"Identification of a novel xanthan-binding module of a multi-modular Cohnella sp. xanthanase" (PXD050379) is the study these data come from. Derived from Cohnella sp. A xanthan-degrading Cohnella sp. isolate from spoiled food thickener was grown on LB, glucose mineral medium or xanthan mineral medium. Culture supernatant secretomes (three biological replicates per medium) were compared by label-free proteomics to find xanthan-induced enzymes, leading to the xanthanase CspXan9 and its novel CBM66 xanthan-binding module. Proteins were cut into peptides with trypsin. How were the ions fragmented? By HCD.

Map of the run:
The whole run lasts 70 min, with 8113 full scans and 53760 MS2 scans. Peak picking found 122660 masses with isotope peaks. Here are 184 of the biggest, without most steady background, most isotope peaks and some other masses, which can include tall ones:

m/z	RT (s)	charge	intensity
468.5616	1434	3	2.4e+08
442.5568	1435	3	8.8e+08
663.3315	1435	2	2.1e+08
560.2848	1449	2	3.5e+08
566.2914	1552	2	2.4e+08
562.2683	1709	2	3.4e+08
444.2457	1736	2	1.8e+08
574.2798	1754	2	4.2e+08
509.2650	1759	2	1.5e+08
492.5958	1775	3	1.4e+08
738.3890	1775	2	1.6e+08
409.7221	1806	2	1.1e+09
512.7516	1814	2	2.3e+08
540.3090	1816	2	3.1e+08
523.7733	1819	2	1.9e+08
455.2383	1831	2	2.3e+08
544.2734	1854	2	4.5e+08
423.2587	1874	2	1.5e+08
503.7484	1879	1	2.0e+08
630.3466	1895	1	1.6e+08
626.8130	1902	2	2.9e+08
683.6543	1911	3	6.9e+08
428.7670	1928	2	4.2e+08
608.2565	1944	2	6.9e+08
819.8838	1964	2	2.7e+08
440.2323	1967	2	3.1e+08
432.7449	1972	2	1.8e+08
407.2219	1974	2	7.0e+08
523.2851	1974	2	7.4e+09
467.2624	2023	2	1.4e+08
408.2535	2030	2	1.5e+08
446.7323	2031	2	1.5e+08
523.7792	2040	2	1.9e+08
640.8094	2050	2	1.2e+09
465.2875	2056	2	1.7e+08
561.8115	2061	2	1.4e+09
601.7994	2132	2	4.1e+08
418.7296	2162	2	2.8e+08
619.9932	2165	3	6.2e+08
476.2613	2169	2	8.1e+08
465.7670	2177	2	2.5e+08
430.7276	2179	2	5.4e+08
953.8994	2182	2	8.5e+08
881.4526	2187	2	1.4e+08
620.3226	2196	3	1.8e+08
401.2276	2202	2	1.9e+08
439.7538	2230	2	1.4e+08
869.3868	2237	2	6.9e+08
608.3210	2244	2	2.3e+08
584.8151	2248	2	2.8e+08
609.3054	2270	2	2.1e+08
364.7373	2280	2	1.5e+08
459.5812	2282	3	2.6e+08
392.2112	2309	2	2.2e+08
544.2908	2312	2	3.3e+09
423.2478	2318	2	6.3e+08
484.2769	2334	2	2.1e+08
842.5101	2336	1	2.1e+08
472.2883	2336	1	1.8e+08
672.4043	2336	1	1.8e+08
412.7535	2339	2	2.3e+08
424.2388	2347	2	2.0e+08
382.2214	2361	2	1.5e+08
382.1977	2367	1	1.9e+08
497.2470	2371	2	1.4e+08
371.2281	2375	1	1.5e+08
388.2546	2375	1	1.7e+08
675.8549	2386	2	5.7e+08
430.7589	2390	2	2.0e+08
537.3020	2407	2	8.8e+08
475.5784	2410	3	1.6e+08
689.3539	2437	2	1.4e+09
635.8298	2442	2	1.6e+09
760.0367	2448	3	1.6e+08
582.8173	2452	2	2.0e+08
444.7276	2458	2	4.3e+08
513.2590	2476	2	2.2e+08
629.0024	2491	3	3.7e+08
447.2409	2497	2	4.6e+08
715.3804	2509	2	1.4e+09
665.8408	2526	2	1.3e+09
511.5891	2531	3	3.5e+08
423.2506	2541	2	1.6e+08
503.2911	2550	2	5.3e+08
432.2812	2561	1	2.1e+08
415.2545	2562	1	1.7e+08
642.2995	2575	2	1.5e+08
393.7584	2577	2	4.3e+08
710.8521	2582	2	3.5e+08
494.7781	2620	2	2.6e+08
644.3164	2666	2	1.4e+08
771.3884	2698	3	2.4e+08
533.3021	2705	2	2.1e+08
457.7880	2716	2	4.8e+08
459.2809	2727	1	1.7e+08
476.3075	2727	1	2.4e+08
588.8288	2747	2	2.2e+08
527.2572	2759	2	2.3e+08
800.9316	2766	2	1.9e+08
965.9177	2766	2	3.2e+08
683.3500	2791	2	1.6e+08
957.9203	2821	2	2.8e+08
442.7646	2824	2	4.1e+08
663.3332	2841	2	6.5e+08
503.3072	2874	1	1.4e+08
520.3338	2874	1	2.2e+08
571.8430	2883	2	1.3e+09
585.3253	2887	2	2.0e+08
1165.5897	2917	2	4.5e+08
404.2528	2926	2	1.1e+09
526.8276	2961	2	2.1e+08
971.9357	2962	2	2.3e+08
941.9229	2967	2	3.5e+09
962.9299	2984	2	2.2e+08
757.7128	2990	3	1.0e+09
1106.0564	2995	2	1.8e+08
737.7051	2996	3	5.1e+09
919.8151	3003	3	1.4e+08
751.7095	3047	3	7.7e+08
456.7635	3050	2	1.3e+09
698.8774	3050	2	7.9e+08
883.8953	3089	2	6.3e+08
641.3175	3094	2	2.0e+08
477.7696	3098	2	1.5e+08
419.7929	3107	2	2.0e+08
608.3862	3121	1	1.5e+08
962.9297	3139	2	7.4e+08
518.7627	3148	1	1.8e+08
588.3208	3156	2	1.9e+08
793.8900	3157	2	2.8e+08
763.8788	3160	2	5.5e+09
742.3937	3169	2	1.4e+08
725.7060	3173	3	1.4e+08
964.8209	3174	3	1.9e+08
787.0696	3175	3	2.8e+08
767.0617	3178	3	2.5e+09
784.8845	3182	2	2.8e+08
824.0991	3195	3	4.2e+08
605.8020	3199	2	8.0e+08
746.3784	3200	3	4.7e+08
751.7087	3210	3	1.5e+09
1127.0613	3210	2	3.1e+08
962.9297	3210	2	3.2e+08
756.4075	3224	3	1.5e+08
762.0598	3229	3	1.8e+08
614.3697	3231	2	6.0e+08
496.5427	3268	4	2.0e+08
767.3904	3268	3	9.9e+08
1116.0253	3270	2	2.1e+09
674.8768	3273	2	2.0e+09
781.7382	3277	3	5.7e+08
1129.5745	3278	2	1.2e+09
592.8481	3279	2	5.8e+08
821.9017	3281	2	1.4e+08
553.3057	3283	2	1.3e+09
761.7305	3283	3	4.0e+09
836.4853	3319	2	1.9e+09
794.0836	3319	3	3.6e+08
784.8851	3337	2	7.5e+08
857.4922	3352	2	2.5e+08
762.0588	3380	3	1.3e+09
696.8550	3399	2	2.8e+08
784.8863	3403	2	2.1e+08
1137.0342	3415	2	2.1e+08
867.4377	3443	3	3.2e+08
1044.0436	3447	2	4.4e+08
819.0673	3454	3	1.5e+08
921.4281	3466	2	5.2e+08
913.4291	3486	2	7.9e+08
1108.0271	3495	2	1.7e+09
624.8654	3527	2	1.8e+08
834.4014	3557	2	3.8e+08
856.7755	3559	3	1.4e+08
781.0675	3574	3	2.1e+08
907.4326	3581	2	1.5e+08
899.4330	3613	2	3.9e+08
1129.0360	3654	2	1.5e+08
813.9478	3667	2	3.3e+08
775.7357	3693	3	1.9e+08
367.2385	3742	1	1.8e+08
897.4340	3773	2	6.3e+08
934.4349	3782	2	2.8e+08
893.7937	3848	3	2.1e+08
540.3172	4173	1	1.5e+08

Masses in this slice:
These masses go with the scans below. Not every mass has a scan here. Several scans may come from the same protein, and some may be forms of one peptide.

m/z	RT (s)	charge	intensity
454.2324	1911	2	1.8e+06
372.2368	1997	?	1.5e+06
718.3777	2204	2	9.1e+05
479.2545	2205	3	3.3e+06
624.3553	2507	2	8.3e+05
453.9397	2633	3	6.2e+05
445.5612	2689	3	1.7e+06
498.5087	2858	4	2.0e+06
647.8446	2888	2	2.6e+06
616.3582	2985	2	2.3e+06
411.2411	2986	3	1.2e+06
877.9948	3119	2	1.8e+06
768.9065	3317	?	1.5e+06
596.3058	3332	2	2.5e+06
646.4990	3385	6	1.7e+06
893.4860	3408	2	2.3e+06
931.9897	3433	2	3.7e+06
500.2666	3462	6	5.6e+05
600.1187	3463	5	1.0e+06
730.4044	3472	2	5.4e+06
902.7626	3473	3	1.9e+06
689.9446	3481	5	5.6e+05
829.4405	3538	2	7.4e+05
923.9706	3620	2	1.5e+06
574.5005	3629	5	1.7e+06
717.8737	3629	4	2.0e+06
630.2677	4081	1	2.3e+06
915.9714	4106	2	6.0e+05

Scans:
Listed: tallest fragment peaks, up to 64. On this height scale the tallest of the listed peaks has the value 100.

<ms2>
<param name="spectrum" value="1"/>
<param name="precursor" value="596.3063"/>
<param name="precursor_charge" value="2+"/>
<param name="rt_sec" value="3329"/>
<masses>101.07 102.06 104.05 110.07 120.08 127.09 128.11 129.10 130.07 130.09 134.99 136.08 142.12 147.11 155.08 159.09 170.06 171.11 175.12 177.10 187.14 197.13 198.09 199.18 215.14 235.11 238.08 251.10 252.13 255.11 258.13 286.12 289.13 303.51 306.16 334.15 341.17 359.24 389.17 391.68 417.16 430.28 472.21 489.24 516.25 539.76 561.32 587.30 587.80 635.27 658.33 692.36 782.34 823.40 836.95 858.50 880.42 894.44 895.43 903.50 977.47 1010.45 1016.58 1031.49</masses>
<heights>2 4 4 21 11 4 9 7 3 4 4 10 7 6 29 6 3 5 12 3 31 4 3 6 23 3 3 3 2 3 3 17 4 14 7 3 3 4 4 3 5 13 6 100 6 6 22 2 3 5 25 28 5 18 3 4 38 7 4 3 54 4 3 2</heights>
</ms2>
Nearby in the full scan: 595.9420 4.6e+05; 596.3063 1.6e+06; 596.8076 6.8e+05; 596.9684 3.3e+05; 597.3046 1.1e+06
Ions assigned: 175.12: y1 +R, 359.24: y3 +AL, 430.28: y4 +A, 561.32: y5 +M, 692.36: y6 +M, 823.40: y7 +M, 880.42: y8 +G, 977.47: y9 +P, 489.24: y9 2+, 539.76: y10 2+ +T, 215.14: b2 +IT, 197.13: b2-H2O, 187.14: a2, 587.30: precursor-H2O 2+, 127.09: int(PG-CO), 155.08: int(PG), 286.12: int(PGM), 417.16: int(PGMM), 104.05: M immonium
Top hit: ITPGMMMAALR
Estimated confidence: 99%
Competing matches: none
Protein: Dihydroxy-acid dehydratase (ilvD, A0ABT6TIQ8, Cohnella hashimotonis)

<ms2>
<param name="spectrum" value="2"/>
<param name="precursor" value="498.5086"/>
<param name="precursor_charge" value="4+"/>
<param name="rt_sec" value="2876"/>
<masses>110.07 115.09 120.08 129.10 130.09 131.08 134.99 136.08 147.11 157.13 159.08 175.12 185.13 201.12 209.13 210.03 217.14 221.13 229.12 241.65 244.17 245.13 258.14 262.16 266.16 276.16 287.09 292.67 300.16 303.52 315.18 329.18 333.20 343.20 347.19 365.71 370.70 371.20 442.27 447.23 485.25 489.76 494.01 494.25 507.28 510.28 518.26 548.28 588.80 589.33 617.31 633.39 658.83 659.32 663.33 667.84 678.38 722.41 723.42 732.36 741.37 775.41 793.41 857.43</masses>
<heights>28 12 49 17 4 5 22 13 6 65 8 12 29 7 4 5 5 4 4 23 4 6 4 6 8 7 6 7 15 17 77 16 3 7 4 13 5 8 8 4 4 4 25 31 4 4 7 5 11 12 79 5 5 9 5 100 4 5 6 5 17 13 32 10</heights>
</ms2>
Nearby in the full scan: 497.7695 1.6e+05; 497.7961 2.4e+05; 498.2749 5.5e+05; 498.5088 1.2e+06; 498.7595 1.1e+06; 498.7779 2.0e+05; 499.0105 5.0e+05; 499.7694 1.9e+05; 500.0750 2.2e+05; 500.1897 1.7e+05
Ions assigned: 175.12: y1 +R, 485.25: y3 +YF, 857.43: y6 +PQF, 507.28: y7 2+ +R, 588.80: y8 2+ +Y, 617.31: y9 2+ +G, 667.84: y10 2+ +T, 741.37: y11 2+ +F, 266.16: b2 +HK, 510.28: b4 +PF, 329.18: b5 2+ +F, 658.83: y10-H2O 2+, 659.32: y10-NH3 2+, 732.36: y11-H2O 2+, 370.70: b6-H2O 2+, 371.20: b6-NH3 2+, 494.01: precursor-H2O 4+, 494.25: precursor-NH3 4+, 131.08: int(TG-CO), 159.08: int(TG), 217.14: int(PF-CO), 245.13: int(PF), 110.07: H immonium, 120.08: F immonium, 136.08: Y immonium
Top hit: HKPFFTGYRPQFYFR
Estimated confidence: 99%
Competing matches: none
Protein: Elongation factor Tu (tuf, A0ABT6T976, Cohnella hashimotonis)

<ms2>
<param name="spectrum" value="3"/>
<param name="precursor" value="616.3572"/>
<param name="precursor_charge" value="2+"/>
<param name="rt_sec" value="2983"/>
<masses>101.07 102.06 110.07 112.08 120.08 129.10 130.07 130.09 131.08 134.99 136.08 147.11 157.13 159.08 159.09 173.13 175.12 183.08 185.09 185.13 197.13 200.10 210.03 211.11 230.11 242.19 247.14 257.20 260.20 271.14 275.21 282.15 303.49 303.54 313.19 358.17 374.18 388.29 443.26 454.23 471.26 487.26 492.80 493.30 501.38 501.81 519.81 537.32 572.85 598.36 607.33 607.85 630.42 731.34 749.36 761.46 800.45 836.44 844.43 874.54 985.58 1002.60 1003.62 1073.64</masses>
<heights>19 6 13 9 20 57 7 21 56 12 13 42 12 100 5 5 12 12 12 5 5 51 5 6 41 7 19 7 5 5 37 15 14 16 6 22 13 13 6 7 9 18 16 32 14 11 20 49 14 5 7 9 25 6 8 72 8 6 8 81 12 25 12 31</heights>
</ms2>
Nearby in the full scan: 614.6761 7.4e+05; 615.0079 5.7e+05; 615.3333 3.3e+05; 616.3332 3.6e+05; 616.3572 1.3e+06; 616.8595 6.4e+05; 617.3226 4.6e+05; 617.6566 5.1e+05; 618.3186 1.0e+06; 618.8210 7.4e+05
Ions assigned: 147.11: y1 +K, 275.21: y2 +K, 388.29: y3 +I, 501.38: y4 +L, 630.42: y5 +E, 761.46: y6 +M, 874.54: y7 +L, 1002.60: y8 +Q, 501.81: y8 2+, 1073.64: y9 +A, 537.32: y9 2+, 572.85: y10 2+ +A, 159.08: b2 +SA, 230.11: b3 +A, 358.17: b4 +Q, 471.26: b5 +L, 731.34: b7 +ME, 844.43: b8 +L, 129.10: y1-H2O, 130.09: y1-NH3, 257.20: y2-H2O, 985.58: y8-NH3, 492.80: y8-H2O 2+, 493.30: y8-NH3 2+, 454.23: b5-NH3, 131.08: a2, 443.26: a5, 607.85: precursor-NH3 2+, 200.10: int(AQ), 242.19: int(IK), 271.14: int(AAQ), 313.19: int(AQL), 374.18: int(LME), 487.26: int(LMEL), 101.07: Q immonium, 102.06: E immonium
Top hit: SAAQLMELIKK
Estimated confidence: 99%
Competing matches: none
Protein: Dihydroxy-acid dehydratase (ilvD, A0ABT6TIQ8, Cohnella hashimotonis)

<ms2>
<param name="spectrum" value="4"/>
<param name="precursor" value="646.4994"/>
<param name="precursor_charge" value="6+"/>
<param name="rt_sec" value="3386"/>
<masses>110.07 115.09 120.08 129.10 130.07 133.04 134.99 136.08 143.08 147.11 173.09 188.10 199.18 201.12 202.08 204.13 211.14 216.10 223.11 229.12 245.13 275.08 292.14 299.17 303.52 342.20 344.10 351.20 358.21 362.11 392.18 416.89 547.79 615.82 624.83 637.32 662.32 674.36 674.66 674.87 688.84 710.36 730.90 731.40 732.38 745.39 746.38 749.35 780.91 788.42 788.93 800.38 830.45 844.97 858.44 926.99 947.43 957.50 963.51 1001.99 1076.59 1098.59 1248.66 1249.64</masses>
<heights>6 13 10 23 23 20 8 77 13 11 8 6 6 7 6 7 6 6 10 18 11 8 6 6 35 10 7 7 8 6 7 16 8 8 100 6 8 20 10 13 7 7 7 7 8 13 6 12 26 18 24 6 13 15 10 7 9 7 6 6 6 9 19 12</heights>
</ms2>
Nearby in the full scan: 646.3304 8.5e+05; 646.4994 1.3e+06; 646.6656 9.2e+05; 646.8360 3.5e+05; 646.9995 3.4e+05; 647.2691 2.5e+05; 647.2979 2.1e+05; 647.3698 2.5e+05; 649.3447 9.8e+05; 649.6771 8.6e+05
Ions assigned: 147.11: y1 +K, 204.13: y2 +G, 351.20: y3 +F, 858.44: y7, 957.50: y8 +V, 547.79: y9 2+ +H, 1248.66: y11 +PG, 624.83: y11 2+, 416.89: y11 3+, 674.36: y12 2+ +V, 730.90: y13 2+ +I, 788.42: y14 2+ +D, 844.97: y15 2+ +L, 143.08: b2 +AA, 299.17: b4 +GV, 800.38: b8, 947.43: b9 +F, 688.84: b13 2+, 745.39: b14 2+ +I, 780.91: b15 2+ +A, 830.45: b16 2+ +V, 129.10: y1-H2O, 615.82: y11-H2O 2+, 392.18: b8-NH3 2+, 1001.99: b19-H2O 2+, 115.09: a2, 201.12: int(LD-CO), 202.08: int(NS), 229.12: int(LD), 245.13: int(PF), 275.08: int(C(cam)N), 292.14: int(PGH), 342.20: int(LDI), 344.10: int(C(cam)NS-H2O), 358.21: int(PFI), 362.11: int(C(cam)NS), 110.07: H immonium, 120.08: F immonium, 133.04: C(cam) immonium, 136.08: Y immonium, 731.40: y13 2+ isotope
Top hit: AAGVKEEDFGKPFIAVC(cam)NSYLDIVPGHVHLQEFGK with an M+2 precursor
Estimated confidence: 65%
Competing matches: AAGVKEEDFGKPFIAVC(cam)NSYIDIVPGHVHLQEFGK with an M+2 precursor (30%)
Protein: Dihydroxy-acid dehydratase (ilvD, A0ABT6TIQ8, Cohnella hashimotonis)

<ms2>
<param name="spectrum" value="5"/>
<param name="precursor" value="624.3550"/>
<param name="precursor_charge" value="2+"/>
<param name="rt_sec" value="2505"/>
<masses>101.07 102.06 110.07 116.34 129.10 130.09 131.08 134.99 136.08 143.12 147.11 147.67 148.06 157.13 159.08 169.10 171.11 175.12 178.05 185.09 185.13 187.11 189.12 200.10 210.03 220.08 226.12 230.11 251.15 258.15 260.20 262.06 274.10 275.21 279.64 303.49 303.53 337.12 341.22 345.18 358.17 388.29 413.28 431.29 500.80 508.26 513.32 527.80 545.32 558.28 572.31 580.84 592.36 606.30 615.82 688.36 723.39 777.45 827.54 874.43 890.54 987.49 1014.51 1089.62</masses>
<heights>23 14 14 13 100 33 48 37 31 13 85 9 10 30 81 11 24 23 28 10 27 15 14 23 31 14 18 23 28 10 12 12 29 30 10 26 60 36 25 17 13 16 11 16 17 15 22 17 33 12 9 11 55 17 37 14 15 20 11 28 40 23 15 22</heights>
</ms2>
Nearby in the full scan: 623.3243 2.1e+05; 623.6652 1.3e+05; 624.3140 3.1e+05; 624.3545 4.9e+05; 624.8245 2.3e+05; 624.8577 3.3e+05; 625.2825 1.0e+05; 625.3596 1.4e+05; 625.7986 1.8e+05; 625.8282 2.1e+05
Relative to scan 3, the neutral mass is about 16.00 Da heavier. Shared peaks include that scan's b2, b3, b4, y1, y2 and y3. Shifted by that mass, divided by the ion's charge: that scan's y6 to 777.45, y7 to 890.54, y9 to 1089.62, y9 2+ to 545.32, y10 2+ to 580.84.
Ions assigned: 147.11: y1 +K, 275.21: y2 +K, 388.29: y3 +I, 777.45: y6 +M(ox)EL, 890.54: y7 +L, 1089.62: y9 +AQ, 545.32: y9 2+, 580.84: y10 2+ +A, 159.08: b2 +SA, 230.11: b3 +A, 358.17: b4 +Q, 129.10: y1-H2O, 130.09: y1-NH3, 500.80: y8-H2O 2+, 513.32: y9-CH4SO 2+, 131.08: a2, 592.36: precursor-CH4SO 2+, 101.07: Q immonium, 102.06: E immonium
Top hit: SAAQLM(ox)ELIKK
Estimated confidence: 99%
Competing matches: none
Protein: Dihydroxy-acid dehydratase (ilvD, A0ABT6TIQ8, Cohnella hashimotonis)

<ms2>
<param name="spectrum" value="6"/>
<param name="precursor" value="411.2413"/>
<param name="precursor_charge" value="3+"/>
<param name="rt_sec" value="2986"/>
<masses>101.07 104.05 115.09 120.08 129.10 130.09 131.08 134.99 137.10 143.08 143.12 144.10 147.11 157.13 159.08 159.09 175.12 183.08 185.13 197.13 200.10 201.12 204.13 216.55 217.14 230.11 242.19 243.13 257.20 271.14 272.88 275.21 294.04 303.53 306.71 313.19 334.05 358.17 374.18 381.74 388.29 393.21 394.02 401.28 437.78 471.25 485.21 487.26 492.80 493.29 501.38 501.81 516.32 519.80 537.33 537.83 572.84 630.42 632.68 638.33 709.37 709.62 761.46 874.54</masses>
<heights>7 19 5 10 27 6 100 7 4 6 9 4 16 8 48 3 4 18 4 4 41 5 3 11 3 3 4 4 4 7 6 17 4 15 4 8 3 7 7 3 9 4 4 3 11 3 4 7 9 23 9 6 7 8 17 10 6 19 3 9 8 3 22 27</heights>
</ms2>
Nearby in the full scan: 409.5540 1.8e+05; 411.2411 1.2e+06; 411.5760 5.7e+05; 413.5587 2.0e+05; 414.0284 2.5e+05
The same neutral mass as scan 3, at another charge and at about the same time. The peaks in common include scan 3's y3, y4, y5, y6, y7, y8 2+, y9 2+ and y10 2+.
Ions assigned: 147.11: y1 +K, 275.21: y2 +K, 388.29: y3 +I, 501.38: y4 +L, 630.42: y5 +E, 761.46: y6 +M, 874.54: y7 +L, 437.78: y7 2+, 501.81: y8 2+ +Q, 537.33: y9 2+ +A, 572.84: y10 2+ +A, 159.08: b2 +SA, 230.11: b3 +A, 358.17: b4 +Q, 471.25: b5 +L, 129.10: y1-H2O, 130.09: y1-NH3, 257.20: y2-H2O, 306.71: y5-H2O 2+, 492.80: y8-H2O 2+, 493.29: y8-NH3 2+, 131.08: a2, 115.09: int(AA-CO), 143.08: int(AA), 200.10: int(AQ), 242.19: int(IK), 243.13: int(EL), 271.14: int(AAQ), 313.19: int(AQL), 374.18: int(LME), 487.26: int(LMEL), 101.07: Q immonium, 104.05: M immonium
Top hit: SAAQLMELIKK
Estimated confidence: 99%
Competing matches: none
Protein: Dihydroxy-acid dehydratase (ilvD, A0ABT6TIQ8, Cohnella hashimotonis)

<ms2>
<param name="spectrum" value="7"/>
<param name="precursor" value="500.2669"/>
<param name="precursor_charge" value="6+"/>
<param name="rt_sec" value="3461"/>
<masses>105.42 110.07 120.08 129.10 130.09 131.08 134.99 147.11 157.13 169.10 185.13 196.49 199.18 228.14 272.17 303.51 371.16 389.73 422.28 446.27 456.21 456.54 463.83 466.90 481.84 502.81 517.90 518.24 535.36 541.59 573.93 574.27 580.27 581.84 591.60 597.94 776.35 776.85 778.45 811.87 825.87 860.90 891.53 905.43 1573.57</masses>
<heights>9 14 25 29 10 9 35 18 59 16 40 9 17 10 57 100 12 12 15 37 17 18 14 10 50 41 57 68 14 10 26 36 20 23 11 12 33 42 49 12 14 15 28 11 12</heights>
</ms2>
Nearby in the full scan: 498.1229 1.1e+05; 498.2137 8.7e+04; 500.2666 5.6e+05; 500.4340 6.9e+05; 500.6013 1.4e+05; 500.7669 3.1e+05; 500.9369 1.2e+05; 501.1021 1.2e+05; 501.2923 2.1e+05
Ions assigned: 147.11: y1 +K, 422.28: y3 +FK, 535.36: y4 +L, 778.45: y6 +NE, 389.73: y6 2+, 891.53: y7 +I, 446.27: y7 2+, 502.81: y8 2+ +I, 581.84: y10 2+ +SA, 185.13: b2 +LA, 129.10: y1-H2O, 130.09: y1-NH3, 157.13: a2, 371.16: int(PASD), 110.07: H immonium, 120.08: F immonium
Top hit: LAPASDHHIEDLHNAGGVSAIINELFKK
Estimated confidence: 90%
Competing matches: none
Protein: Dihydroxy-acid dehydratase (ilvD, A0ABT6TIQ8, Cohnella hashimotonis)

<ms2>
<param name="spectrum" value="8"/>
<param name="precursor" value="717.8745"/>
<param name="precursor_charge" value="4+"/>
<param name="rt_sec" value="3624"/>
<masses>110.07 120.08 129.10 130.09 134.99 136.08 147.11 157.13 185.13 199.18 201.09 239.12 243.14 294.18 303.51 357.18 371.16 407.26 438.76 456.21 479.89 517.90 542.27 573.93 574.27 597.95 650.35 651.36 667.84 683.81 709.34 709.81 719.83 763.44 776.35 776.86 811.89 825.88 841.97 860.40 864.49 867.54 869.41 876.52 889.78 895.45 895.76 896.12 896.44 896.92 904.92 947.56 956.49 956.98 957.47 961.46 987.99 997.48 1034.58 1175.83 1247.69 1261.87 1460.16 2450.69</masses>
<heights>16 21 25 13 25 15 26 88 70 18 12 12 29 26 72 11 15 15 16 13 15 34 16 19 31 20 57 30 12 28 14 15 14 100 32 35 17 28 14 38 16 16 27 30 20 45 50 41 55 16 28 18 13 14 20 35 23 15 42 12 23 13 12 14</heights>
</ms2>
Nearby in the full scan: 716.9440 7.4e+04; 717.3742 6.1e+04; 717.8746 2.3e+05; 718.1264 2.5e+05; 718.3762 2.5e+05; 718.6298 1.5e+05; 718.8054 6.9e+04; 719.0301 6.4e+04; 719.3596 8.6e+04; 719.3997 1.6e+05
Relative to scan 7, this peptide measures about 128.09 Da lighter. Shared peaks include that scan's b2 and y1. Shifted by that mass, divided by the ion's charge: that scan's y3 to 294.18 (y2 here), y4 to 407.26 (y3 here), y6 to 650.35 (y5 here), y7 to 763.44 (y6 here), y8 2+ to 438.76 (y7 2+ here).
Ions assigned: 147.11: y1 +K, 294.18: y2 +F, 407.26: y3 +L, 650.35: y5 +NE, 763.44: y6 +I, 876.52: y7 +I, 438.76: y7 2+, 947.56: y8 +A, 1034.58: y9 +S, 1247.69: y12 +GGV, 841.97: y16 2+, 895.45: y25 3+, 185.13: b2 +LA, 961.46: b19 2+, 129.10: y1-H2O, 130.09: y1-NH3, 651.36: y13-NH3 2+, 987.99: b20-H2O 2+, 157.13: a2, 243.14: int(IE), 357.18: int(INE), 371.16: int(PASD), 110.07: H immonium, 120.08: F immonium
Top hit: LAPASDHHIEDLHNAGGVSAIINELFK
Estimated confidence: 90%
Competing matches: none
Protein: Dihydroxy-acid dehydratase (ilvD, A0ABT6TIQ8, Cohnella hashimotonis)

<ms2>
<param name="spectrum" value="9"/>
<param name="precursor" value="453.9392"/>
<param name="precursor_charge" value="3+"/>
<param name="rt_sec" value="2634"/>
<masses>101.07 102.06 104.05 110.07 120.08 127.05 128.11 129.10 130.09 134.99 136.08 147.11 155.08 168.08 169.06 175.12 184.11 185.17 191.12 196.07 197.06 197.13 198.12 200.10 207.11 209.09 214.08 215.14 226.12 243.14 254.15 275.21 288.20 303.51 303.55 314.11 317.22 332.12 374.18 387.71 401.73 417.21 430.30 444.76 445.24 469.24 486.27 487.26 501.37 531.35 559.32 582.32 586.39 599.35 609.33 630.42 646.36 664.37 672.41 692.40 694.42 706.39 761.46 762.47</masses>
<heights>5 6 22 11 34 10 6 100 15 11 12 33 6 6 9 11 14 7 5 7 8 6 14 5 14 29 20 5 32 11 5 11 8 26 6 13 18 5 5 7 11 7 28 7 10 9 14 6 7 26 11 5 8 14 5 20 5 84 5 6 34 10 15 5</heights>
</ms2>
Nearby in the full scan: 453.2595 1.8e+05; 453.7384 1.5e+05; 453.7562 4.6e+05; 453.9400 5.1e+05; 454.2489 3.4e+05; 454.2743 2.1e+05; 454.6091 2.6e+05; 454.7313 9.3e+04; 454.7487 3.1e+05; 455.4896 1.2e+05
Compared with scan 6, this peptide measures about 128.09 Da heavier. Shared peaks include that scan's y1, y2, y4, y5 and y6. Moved by the same mass: that scan's b4 to 486.27 (b5 here), b5 to 599.35 (b6 here).
Ions assigned: 147.11: y1 +K, 275.21: y2 +K, 501.37: y4 +LI, 630.42: y5 +E, 761.46: y6 +M, 486.27: b5, 599.35: b6 +L, 129.10: y1-H2O, 130.09: y1-NH3, 198.12: b2-H2O, 469.24: b5-NH3, 582.32: b6-NH3, 101.07: Q immonium, 102.06: E immonium, 104.05: M immonium
Top hit: KSAAQLMELIKK
Estimated confidence: 99%
Competing matches: none
Protein: Dihydroxy-acid dehydratase (ilvD, A0ABT6TIQ8, Cohnella hashimotonis)

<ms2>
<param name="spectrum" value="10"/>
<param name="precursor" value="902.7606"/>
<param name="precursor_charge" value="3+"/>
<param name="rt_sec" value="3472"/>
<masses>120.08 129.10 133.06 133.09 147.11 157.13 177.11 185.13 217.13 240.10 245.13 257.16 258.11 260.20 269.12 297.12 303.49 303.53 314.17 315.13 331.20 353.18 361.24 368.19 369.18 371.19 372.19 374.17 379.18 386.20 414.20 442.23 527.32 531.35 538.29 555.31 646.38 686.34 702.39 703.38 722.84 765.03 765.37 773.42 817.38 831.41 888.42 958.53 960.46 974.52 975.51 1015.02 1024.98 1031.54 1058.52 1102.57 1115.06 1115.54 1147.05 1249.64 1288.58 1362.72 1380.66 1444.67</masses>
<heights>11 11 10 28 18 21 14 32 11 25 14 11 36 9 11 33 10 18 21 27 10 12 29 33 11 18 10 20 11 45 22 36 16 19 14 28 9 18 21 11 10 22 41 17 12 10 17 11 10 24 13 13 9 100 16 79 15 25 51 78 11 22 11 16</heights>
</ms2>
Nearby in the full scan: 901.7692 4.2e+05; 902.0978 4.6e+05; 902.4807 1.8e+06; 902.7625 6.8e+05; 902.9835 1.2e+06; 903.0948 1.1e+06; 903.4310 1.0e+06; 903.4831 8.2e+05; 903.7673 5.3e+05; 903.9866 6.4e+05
Ions assigned: 379.18: y3 +GM(ox)R, 686.34: y6 +GHI, 817.38: y7 +M, 888.42: y8 +A, 1058.52: y10 +GI, 1288.58: y12 +DD, 1444.67: y14 +GV, 722.84: y14 2+, 960.46: y18 2+, 1024.98: y19 2+ +E, 1147.05: y21 2+ +PF, 258.11: b3 +EAG, 315.13: b4 +G, 414.20: b5 +V, 1380.66: y14-CH4SO, 240.10: b3-H2O, 297.12: b4-H2O, 386.20: a5, 374.17: int(PFE), 120.08: F immonium
Top hit: EAGGVPFEFNTIGVDDGIAMGHIGM(ox)R
Estimated confidence: 90%
Competing matches: none
Protein: Dihydroxy-acid dehydratase (ilvD, A0ABT6TIQ8, Cohnella hashimotonis)

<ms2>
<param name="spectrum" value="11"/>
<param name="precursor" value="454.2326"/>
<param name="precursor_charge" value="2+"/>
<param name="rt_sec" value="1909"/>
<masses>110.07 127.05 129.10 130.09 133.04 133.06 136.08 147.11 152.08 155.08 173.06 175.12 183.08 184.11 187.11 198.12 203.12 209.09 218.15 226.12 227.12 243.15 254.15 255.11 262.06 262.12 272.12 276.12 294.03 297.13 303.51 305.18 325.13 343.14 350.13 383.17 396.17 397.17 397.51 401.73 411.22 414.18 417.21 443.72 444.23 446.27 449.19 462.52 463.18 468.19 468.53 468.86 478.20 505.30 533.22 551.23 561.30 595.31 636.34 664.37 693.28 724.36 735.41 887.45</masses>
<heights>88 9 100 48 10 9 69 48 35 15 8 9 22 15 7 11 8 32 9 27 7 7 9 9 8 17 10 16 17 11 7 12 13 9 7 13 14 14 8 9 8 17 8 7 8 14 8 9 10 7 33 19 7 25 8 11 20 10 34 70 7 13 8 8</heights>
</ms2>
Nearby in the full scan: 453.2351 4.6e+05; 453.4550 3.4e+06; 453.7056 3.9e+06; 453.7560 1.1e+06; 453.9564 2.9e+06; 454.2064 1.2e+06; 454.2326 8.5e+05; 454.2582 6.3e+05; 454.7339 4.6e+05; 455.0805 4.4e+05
Ions assigned: 147.11: y1 +K, 218.15: y2 +A, 305.18: y3 +S, 505.30: y5 +TV, 636.34: y6 +M, 735.41: y7 +V, 173.06: b2 +GD, 272.12: b3 +V, 129.10: y1-H2O, 130.09: y1-NH3
Top hit: GDVMTVSAK
Estimated confidence: 99%
Competing matches: none
Protein: Dihydroxy-acid dehydratase (ilvD, A0ABT6TIQ8, Cohnella hashimotonis)

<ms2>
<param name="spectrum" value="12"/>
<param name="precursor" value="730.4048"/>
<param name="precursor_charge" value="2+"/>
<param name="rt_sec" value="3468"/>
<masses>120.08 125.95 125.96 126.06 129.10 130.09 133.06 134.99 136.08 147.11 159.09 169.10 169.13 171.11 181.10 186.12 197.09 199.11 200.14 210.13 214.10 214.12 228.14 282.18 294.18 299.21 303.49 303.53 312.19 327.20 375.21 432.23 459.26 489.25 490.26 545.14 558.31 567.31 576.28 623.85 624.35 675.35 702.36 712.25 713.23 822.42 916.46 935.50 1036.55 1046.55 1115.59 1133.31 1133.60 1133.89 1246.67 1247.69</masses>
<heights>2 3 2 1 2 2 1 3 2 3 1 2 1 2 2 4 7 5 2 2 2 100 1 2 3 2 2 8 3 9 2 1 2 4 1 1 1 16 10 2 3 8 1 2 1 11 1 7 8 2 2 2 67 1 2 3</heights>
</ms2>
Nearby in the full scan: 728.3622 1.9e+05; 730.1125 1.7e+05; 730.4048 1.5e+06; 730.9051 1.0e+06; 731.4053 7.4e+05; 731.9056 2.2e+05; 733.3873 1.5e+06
Ions assigned: 147.11: y1 +K, 375.21: y3 +PM, 432.23: y4 +G, 489.25: y5 +G, 576.28: y6 +S, 675.35: y7 +V, 822.42: y8 +F, 935.50: y9 +I, 1036.55: y10 +T, 1133.60: y11 +P, 567.31: y11 2+, 623.85: y12 2+ +I, 214.12: b2 +VN, 327.20: b3 +I, 129.10: y1-H2O, 130.09: y1-NH3, 1115.59: y11-H2O, 197.09: b2-NH3, 186.12: a2, 299.21: a3, 171.11: int(PT-CO), 181.10: int(PT-H2O), 199.11: int(PT), 200.14: int(NI-CO), 228.14: int(NI), 294.18: int(IPT-H2O), 312.19: int(IPT), 459.26: int(PTIF), 120.08: F immonium, 624.35: y12 2+ isotope
Top hit: VNIPTIFVSGGPMK
Estimated confidence: 50%
Competing matches: VNIPTLFVSGGPMK (50%)
Protein: Dihydroxy-acid dehydratase (ilvD, A0ABT6TIQ8, Cohnella hashimotonis)

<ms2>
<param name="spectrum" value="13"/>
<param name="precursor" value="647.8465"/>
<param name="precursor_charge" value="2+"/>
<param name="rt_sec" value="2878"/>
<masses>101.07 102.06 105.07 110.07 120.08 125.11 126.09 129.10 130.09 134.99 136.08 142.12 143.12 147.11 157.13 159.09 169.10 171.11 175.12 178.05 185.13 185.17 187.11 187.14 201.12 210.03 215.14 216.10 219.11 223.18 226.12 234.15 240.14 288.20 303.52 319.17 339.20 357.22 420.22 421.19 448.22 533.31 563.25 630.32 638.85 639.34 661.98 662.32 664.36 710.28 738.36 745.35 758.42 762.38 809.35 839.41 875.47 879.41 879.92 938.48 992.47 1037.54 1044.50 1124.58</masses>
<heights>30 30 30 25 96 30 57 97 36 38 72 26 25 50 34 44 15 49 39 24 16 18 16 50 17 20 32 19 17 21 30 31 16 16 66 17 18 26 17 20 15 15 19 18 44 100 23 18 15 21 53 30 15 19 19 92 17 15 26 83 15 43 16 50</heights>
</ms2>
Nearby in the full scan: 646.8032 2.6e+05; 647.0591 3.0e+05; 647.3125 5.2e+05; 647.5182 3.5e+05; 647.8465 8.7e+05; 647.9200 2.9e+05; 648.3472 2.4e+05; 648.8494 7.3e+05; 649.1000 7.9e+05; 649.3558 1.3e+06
Ions assigned: 175.12: y1 +R, 738.36: y6, 839.41: y7 +T, 938.48: y8 +V, 1037.54: y9 +V, 1124.58: y10 +S, 171.11: b1 +(ac)-K, 357.22: b3 +SV, 240.14: b2-H2O, 339.20: b3-H2O, 143.12: a1, 639.34: precursor-NH3 2+, 102.06: E immonium, 120.08: F immonium
Top hit: (ac)-KSVVTGVEMFR
Estimated confidence: 90%
Competing matches: none
Protein: Elongation factor Tu (tuf, A0ABT6T976, Cohnella hashimotonis)

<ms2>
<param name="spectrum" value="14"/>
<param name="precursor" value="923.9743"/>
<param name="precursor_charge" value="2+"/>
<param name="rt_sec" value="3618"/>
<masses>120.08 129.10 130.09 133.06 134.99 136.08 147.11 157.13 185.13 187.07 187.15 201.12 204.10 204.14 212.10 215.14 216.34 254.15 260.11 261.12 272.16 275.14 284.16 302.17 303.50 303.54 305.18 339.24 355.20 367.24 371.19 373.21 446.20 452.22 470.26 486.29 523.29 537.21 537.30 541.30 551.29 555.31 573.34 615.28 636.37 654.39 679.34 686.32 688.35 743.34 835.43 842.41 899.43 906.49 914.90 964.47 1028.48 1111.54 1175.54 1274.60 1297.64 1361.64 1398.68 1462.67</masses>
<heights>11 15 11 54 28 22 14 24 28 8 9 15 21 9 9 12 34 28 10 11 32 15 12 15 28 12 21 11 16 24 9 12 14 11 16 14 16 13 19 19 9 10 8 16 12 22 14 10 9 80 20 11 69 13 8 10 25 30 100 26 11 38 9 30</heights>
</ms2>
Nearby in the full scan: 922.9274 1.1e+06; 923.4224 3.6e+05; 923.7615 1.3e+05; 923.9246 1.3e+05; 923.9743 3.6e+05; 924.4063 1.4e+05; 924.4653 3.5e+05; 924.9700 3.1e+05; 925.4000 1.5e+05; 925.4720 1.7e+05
Ions assigned: 147.11: y1 +K, 204.14: y2 +G, 305.18: y3 +T, 452.22: y4 +M(ox), 615.28: y5 +Y, 686.32: y6 +A, 743.34: y7 +G, 842.41: y8 +V, 899.43: y9 +G, 1028.48: y10 +E, 1175.54: y11 +F, 1274.60: y12 +V, 1361.64: y13 +S, 1462.67: y14 +T, 185.13: b2 +AI, 272.16: b3 +S, 486.29: b5 +LT, 129.10: y1-H2O, 130.09: y1-NH3, 679.34: y7-CH4SO, 835.43: y9-CH4SO, 964.47: y10-CH4SO, 1111.54: y11-CH4SO, 1297.64: y13-CH4SO, 1398.68: y14-CH4SO, 254.15: b3-H2O, 367.24: b4-H2O, 555.31: b6-H2O, 654.39: b7-H2O, 157.13: a2, 187.07: int(EG), 187.15: int(LT-CO), 201.12: int(IS), 215.14: int(LT), 284.16: int(SLT-H2O), 302.17: int(SLT), 120.08: F immonium, 136.08: Y immonium
Top hit: AISLTSVFEGVGAYM(ox)TGK
Estimated confidence: 90%
Competing matches: none
Protein: Dihydroxy-acid dehydratase (ilvD, A0ABT6TIQ8, Cohnella hashimotonis)

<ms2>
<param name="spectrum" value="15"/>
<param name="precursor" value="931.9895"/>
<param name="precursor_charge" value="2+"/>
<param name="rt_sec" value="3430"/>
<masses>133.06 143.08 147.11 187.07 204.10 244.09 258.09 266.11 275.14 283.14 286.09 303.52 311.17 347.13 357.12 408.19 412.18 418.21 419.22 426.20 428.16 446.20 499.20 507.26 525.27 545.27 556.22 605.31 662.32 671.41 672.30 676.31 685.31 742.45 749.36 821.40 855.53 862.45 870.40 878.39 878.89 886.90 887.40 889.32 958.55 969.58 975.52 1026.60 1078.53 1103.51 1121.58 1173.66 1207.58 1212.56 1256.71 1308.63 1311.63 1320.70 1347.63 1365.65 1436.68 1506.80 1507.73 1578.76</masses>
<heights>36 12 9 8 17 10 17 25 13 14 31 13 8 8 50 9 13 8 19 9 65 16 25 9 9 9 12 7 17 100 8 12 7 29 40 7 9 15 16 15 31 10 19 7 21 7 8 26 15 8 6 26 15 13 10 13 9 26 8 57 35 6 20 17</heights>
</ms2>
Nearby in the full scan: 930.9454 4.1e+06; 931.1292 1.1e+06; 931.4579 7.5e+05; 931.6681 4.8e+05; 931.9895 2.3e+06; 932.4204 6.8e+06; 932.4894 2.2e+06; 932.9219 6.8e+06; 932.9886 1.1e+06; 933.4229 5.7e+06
Ions assigned: 147.11: y1 +K, 671.41: y7, 742.45: y8 +A, 855.53: y9 +L, 969.58: y10 +N, 1026.60: y11 +G, 1173.66: y12 +F, 1320.70: y13 +M(ox), 1506.80: y15 +SV, 187.07: b2 +EG, 244.09: b3 +G, 426.20: b5-H2O, 672.30: b7-H2O, 1103.51: b11-H2O, 283.14: int(APGG)
Top hit: EGGLSVM(ox)FGNLAPGGSIIK
Estimated confidence: 99%
Competing matches: none
Protein: Dihydroxy-acid dehydratase (ilvD, A0ABT6TIQ8, Cohnella hashimotonis)

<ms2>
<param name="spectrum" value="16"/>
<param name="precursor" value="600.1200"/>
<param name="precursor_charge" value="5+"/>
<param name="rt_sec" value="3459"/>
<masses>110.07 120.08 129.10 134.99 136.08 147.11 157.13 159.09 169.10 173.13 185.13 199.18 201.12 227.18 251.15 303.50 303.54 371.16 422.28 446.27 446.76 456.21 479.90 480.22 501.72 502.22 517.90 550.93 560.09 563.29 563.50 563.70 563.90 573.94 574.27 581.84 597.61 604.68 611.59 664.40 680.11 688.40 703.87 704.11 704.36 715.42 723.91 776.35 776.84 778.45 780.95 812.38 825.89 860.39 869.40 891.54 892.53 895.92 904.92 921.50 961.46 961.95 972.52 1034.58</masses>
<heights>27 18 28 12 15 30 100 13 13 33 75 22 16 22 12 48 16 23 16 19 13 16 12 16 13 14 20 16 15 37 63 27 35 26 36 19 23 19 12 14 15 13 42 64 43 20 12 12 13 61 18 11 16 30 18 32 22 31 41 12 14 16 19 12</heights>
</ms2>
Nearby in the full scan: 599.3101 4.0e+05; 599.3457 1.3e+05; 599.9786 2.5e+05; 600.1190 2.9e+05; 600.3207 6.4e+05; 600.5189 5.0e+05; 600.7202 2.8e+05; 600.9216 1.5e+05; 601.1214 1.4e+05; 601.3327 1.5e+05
Same neutral mass as scan 7, at another charge and at about the same time. The peaks in common include that scan's b2, y1, y3, y6, y7, y7 2+ and y10 2+.
Ions assigned: 147.11: y1 +K, 422.28: y3 +FK, 664.40: y5 +EL, 778.45: y6 +N, 891.54: y7 +I, 446.27: y7 2+, 581.84: y10 2+ +SAI, 688.40: y13 2+ +GGV, 723.91: y14 2+ +A, 780.95: y15 2+ +N, 563.29: y26 5+, 185.13: b2 +LA, 961.46: b19 2+, 129.10: y1-H2O, 157.13: a2, 371.16: int(PASD), 480.22: int(DLHN), 110.07: H immonium, 120.08: F immonium, 563.50: y26 5+ isotope, 563.70: y26 5+ 2nd isotope, 563.90: y26 5+ 3rd isotope
Top hit: LAPASDHHIEDLHNAGGVSAIINELFKK
Estimated confidence: 90%
Competing matches: none
Protein: Dihydroxy-acid dehydratase (ilvD, A0ABT6TIQ8, Cohnella hashimotonis)

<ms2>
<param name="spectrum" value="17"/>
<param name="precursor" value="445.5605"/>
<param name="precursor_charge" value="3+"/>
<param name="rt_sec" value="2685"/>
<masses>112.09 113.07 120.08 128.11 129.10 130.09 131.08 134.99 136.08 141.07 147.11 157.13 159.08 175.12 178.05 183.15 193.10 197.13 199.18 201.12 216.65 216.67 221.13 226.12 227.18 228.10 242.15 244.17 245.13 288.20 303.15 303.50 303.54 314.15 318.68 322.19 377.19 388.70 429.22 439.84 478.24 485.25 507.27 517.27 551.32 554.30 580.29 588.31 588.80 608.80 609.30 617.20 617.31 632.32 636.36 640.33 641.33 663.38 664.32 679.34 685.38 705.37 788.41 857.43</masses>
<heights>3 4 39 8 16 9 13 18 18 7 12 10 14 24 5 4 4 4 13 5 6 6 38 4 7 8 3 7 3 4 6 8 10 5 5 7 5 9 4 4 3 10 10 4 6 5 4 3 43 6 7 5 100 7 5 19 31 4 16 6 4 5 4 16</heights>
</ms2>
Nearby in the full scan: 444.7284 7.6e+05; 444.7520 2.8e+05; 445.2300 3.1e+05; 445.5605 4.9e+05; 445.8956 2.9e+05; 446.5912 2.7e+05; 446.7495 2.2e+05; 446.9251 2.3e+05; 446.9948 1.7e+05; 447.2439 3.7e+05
Against scan 2, the neutral mass is about 656.35 Da lighter. Shared peaks include that scan's y1, y3, y6, y7 2+, y8 2+ and y9 2+.
Ions assigned: 175.12: y1 +R, 322.19: y2 +F, 485.25: y3 +Y, 632.32: y4 +F, 857.43: y6 +PQ, 429.22: y6 2+, 507.27: y7 2+ +R, 588.80: y8 2+ +Y, 617.31: y9 2+ +G, 159.08: b2 +TG, 478.24: b4 +YR, 580.29: y8-NH3 2+, 608.80: y9-NH3 2+, 141.07: b2-H2O, 131.08: a2, 226.12: int(PQ), 377.19: int(GYR), 112.09: R-NH3 immonium, 120.08: F immonium, 136.08: Y immonium, 609.30: y9-NH3 2+ isotope
Top hit: TGYRPQFYFR
Estimated confidence: 99%
Competing matches: none
Protein: Elongation factor Tu (tuf, A0ABT6T976, Cohnella hashimotonis)

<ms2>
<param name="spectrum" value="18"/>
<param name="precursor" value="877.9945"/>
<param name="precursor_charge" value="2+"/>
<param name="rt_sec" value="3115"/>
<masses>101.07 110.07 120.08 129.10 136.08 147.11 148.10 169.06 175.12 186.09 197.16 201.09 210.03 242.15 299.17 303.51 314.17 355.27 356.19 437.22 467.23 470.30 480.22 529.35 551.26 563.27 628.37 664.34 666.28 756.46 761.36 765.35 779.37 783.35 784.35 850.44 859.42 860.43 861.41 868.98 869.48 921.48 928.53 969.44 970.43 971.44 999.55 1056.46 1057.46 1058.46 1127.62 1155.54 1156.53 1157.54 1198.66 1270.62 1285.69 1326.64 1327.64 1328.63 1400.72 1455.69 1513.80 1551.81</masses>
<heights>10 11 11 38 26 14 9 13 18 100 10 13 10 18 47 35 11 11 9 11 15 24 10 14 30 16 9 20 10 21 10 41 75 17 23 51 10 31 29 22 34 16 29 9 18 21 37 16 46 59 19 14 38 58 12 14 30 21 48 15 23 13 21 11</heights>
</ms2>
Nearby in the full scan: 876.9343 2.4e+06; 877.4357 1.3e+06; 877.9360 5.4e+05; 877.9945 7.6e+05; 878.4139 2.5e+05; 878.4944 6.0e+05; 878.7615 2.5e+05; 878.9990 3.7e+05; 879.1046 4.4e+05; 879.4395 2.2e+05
Ions assigned: none
Top hit: no reliable match

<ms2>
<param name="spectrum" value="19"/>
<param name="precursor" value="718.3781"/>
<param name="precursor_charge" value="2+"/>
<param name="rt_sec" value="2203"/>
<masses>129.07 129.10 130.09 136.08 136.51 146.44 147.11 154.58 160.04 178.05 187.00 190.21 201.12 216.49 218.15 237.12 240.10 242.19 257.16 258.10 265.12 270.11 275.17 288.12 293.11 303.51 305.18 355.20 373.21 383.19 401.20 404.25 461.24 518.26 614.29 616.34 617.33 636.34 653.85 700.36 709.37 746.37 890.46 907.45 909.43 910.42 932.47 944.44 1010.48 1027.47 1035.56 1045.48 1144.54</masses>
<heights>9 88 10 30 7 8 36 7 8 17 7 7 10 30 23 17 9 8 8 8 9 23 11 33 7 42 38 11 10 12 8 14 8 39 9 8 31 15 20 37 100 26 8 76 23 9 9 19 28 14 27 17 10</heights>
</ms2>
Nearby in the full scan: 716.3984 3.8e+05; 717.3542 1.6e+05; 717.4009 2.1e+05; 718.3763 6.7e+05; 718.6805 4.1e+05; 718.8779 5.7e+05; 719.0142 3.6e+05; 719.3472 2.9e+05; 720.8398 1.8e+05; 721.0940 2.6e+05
Relative to scan 11, this peptide measures about 528.29 Da heavier. Recurring here: scan 11's y1, y2, y3 and y6.
Ions assigned: 147.11: y1 +K, 218.15: y2 +A, 305.18: y3 +S, 404.25: y4 +V, 636.34: y6 +MT, 907.45: y9 +GDV, 1035.56: y10 +K, 653.85: y13 2+ +GTL, 288.12: b3 +EGT, 401.20: b4 +L, 129.10: y1-H2O, 130.09: y1-NH3, 201.12: y2-NH3, 616.34: y12-H2O 2+, 270.11: b3-H2O, 383.19: b4-H2O, 373.21: a4, 709.37: precursor-H2O 2+, 242.19: int(LK)
Top hit: EGTLKGDVMTVSAK
Estimated confidence: 99%
Competing matches: none
Protein: Dihydroxy-acid dehydratase (ilvD, A0ABT6TIQ8, Cohnella hashimotonis)
Probable co-eluting peptide: GAEQTDKDVTVTYEVGGEQK (3+), giving 129.07: b2, 275.17: y2, 461.24: y4, 518.26: y5, 617.33: y6, 746.37: y7, 909.43: y8, 944.44: b9, 1010.48: y9, 1045.48: b10

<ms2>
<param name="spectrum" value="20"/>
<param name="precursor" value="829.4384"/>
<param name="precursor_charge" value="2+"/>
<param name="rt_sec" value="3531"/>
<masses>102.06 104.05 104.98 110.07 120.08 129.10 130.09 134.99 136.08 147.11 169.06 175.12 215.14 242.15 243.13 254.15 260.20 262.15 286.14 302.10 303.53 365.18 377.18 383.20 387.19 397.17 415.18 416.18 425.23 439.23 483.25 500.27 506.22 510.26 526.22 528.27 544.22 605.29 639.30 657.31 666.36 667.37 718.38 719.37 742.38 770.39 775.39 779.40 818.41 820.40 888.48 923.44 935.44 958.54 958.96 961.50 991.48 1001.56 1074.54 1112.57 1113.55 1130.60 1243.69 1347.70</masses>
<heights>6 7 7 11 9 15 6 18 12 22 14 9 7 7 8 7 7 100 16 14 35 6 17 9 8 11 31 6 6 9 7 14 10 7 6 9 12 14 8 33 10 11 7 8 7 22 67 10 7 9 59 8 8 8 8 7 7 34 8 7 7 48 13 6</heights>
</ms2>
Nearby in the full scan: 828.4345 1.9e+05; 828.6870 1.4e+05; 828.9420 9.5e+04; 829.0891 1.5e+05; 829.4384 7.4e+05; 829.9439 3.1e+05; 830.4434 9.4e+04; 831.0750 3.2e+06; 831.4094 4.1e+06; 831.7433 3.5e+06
Ions assigned: none
Top hit: no reliable match

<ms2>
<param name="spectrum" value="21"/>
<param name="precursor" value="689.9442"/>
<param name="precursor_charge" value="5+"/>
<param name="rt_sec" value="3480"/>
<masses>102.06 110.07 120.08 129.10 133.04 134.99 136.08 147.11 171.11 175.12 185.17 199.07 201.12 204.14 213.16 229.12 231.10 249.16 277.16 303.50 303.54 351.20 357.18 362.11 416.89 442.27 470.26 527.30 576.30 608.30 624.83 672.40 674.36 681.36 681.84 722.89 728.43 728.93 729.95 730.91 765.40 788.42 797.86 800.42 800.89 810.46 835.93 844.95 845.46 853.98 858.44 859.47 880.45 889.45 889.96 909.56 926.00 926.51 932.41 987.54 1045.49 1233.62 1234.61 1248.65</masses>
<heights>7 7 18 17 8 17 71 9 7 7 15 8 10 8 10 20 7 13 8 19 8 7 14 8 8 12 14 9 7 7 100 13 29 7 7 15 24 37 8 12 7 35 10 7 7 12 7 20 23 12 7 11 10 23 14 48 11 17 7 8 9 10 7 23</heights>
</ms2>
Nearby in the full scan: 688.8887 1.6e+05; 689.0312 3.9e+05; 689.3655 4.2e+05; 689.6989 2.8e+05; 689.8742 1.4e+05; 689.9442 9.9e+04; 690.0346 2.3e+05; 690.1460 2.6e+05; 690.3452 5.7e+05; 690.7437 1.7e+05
Ions assigned: 147.11: y1 +K, 204.14: y2 +G, 351.20: y3 +F, 608.30: y5 +QE, 858.44: y7 +HL, 576.30: y10 2+ +GHV, 1248.65: y11 +P, 624.83: y11 2+, 416.89: y11 3+, 674.36: y12 2+ +V, 730.91: y13 2+ +I, 788.42: y14 2+ +D, 844.95: y15 2+ +I, 926.51: y16 2+ +Y, 1233.62: b11, 797.86: b14 2+ +C(cam)NS, 129.10: y1-H2O, 470.26: y8-H2O 2+, 932.41: b8-H2O, 1045.49: b9-H2O, 102.06: a1, 231.10: a2, 171.11: int(AV), 185.17: int(IV-CO), 201.12: int(ID-CO), 213.16: int(IV), 229.12: int(ID), 249.16: int(YI-CO), 277.16: int(YI), 362.11: int(C(cam)NS), 110.07: H immonium, 120.08: F immonium, 133.04: C(cam) immonium, 136.08: Y immonium
Top hit: EEDFGKPFIAVC(cam)NSYIDIVPGHVHLQEFGK
Estimated confidence: 45%
Competing matches: EEDFGKPFIAVC(cam)NSYLDIVPGHVHLQEFGK (45%)
Protein: Dihydroxy-acid dehydratase (ilvD, A0ABT6TIQ8, Cohnella hashimotonis)

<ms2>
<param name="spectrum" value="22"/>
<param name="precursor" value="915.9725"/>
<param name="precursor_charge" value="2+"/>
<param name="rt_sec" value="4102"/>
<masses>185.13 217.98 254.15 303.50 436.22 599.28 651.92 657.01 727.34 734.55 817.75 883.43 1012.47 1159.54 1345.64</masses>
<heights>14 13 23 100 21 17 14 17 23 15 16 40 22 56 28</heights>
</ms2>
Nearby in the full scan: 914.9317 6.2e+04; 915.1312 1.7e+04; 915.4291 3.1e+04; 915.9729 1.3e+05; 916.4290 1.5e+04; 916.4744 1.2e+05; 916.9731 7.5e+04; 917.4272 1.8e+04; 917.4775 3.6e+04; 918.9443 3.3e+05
Compared with scan 14, this peptide measures about 16.00 Da lighter. Recurring here: scan 14's b2. Moved by the same mass: that scan's y4 to 436.22, y5 to 599.28, y7 to 727.34, y9 to 883.43, y10 to 1012.47.
Ions assigned: 436.22: y4, 599.28: y5 +Y, 727.34: y7 +GA, 883.43: y9 +GV, 1012.47: y10 +E, 1159.54: y11 +F, 1345.64: y13 +SV, 185.13: b2 +AI, 254.15: b3-H2O
Top hit: AISLTSVFEGVGAYMTGK
Estimated confidence: 90%
Competing matches: none
Protein: Dihydroxy-acid dehydratase (ilvD, A0ABT6TIQ8, Cohnella hashimotonis)

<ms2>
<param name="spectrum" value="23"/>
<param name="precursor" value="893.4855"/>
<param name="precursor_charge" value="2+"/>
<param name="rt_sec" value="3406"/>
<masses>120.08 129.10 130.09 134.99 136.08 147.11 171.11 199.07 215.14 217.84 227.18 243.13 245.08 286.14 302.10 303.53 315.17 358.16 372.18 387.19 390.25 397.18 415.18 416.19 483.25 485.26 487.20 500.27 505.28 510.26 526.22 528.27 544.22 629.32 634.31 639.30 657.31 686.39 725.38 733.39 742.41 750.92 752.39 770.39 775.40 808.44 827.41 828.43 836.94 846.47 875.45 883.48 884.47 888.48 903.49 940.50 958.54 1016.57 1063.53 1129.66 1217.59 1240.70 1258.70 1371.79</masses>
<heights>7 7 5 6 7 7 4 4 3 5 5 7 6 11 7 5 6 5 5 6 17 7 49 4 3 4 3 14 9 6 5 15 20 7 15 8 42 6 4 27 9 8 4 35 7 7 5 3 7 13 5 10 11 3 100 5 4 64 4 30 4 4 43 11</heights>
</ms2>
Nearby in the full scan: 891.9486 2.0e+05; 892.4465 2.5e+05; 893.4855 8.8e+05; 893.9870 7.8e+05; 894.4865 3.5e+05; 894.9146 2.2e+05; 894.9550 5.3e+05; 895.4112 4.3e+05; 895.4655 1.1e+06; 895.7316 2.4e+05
Ions assigned: none
Top hit: unidentified

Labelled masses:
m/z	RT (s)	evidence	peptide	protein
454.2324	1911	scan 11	GDVMTVSAK	ilvD
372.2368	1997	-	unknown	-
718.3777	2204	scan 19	EGTLKGDVMTVSAK	ilvD
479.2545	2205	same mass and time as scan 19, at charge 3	EGTLKGDVMTVSAK	ilvD
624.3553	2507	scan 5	SAAQLM(ox)ELIKK	ilvD
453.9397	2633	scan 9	KSAAQLMELIKK	ilvD
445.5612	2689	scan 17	TGYRPQFYFR	tuf
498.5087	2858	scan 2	HKPFFTGYRPQFYFR	tuf
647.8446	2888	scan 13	(ac)-KSVVTGVEMFR	tuf
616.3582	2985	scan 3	SAAQLMELIKK	ilvD
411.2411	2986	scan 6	SAAQLMELIKK	ilvD
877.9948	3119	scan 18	unknown	-
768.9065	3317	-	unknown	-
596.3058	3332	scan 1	ITPGMMMAALR	ilvD
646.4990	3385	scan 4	AAGVKEEDFGKPFIAVC(cam)NSYLDIVPGHVHLQEFGK with an M+2 precursor (I or L uncertain)	ilvD
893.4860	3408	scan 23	unknown	-
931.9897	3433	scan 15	EGGLSVM(ox)FGNLAPGGSIIK	ilvD
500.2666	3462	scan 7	LAPASDHHIEDLHNAGGVSAIINELFKK	ilvD
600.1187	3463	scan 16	LAPASDHHIEDLHNAGGVSAIINELFKK	ilvD
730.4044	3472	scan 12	VNIPTIFVSGGPMK (I or L uncertain)	ilvD
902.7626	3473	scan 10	EAGGVPFEFNTIGVDDGIAMGHIGM(ox)R	ilvD
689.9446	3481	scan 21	EEDFGKPFIAVC(cam)NSYIDIVPGHVHLQEFGK (I or L uncertain)	ilvD
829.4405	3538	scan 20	unknown	-
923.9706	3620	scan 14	AISLTSVFEGVGAYM(ox)TGK	ilvD
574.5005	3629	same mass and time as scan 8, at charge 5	LAPASDHHIEDLHNAGGVSAIINELFK	ilvD
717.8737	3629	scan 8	LAPASDHHIEDLHNAGGVSAIINELFK	ilvD
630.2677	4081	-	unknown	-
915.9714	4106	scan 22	AISLTSVFEGVGAYMTGK	ilvD

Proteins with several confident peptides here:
- Scans 1, 3, 4, 5, 6, 7, 8, 9, 10, 11, 12, 14, 15, 16, 19, 21 and 22: 13 peptides of Dihydroxy-acid dehydratase (ilvD, A0ABT6TIQ8, Cohnella hashimotonis). These scans cover residues 21-55, 63-88, 122-146, 155-172, 231-242, 304-345 and 372-390 of its 556 residues.
- Scans 2, 13 and 17: 3 peptides of Elongation factor Tu (tuf, A0ABT6T976, Cohnella hashimotonis). These scans cover residues 255-265 and 322-336 of its 396 residues.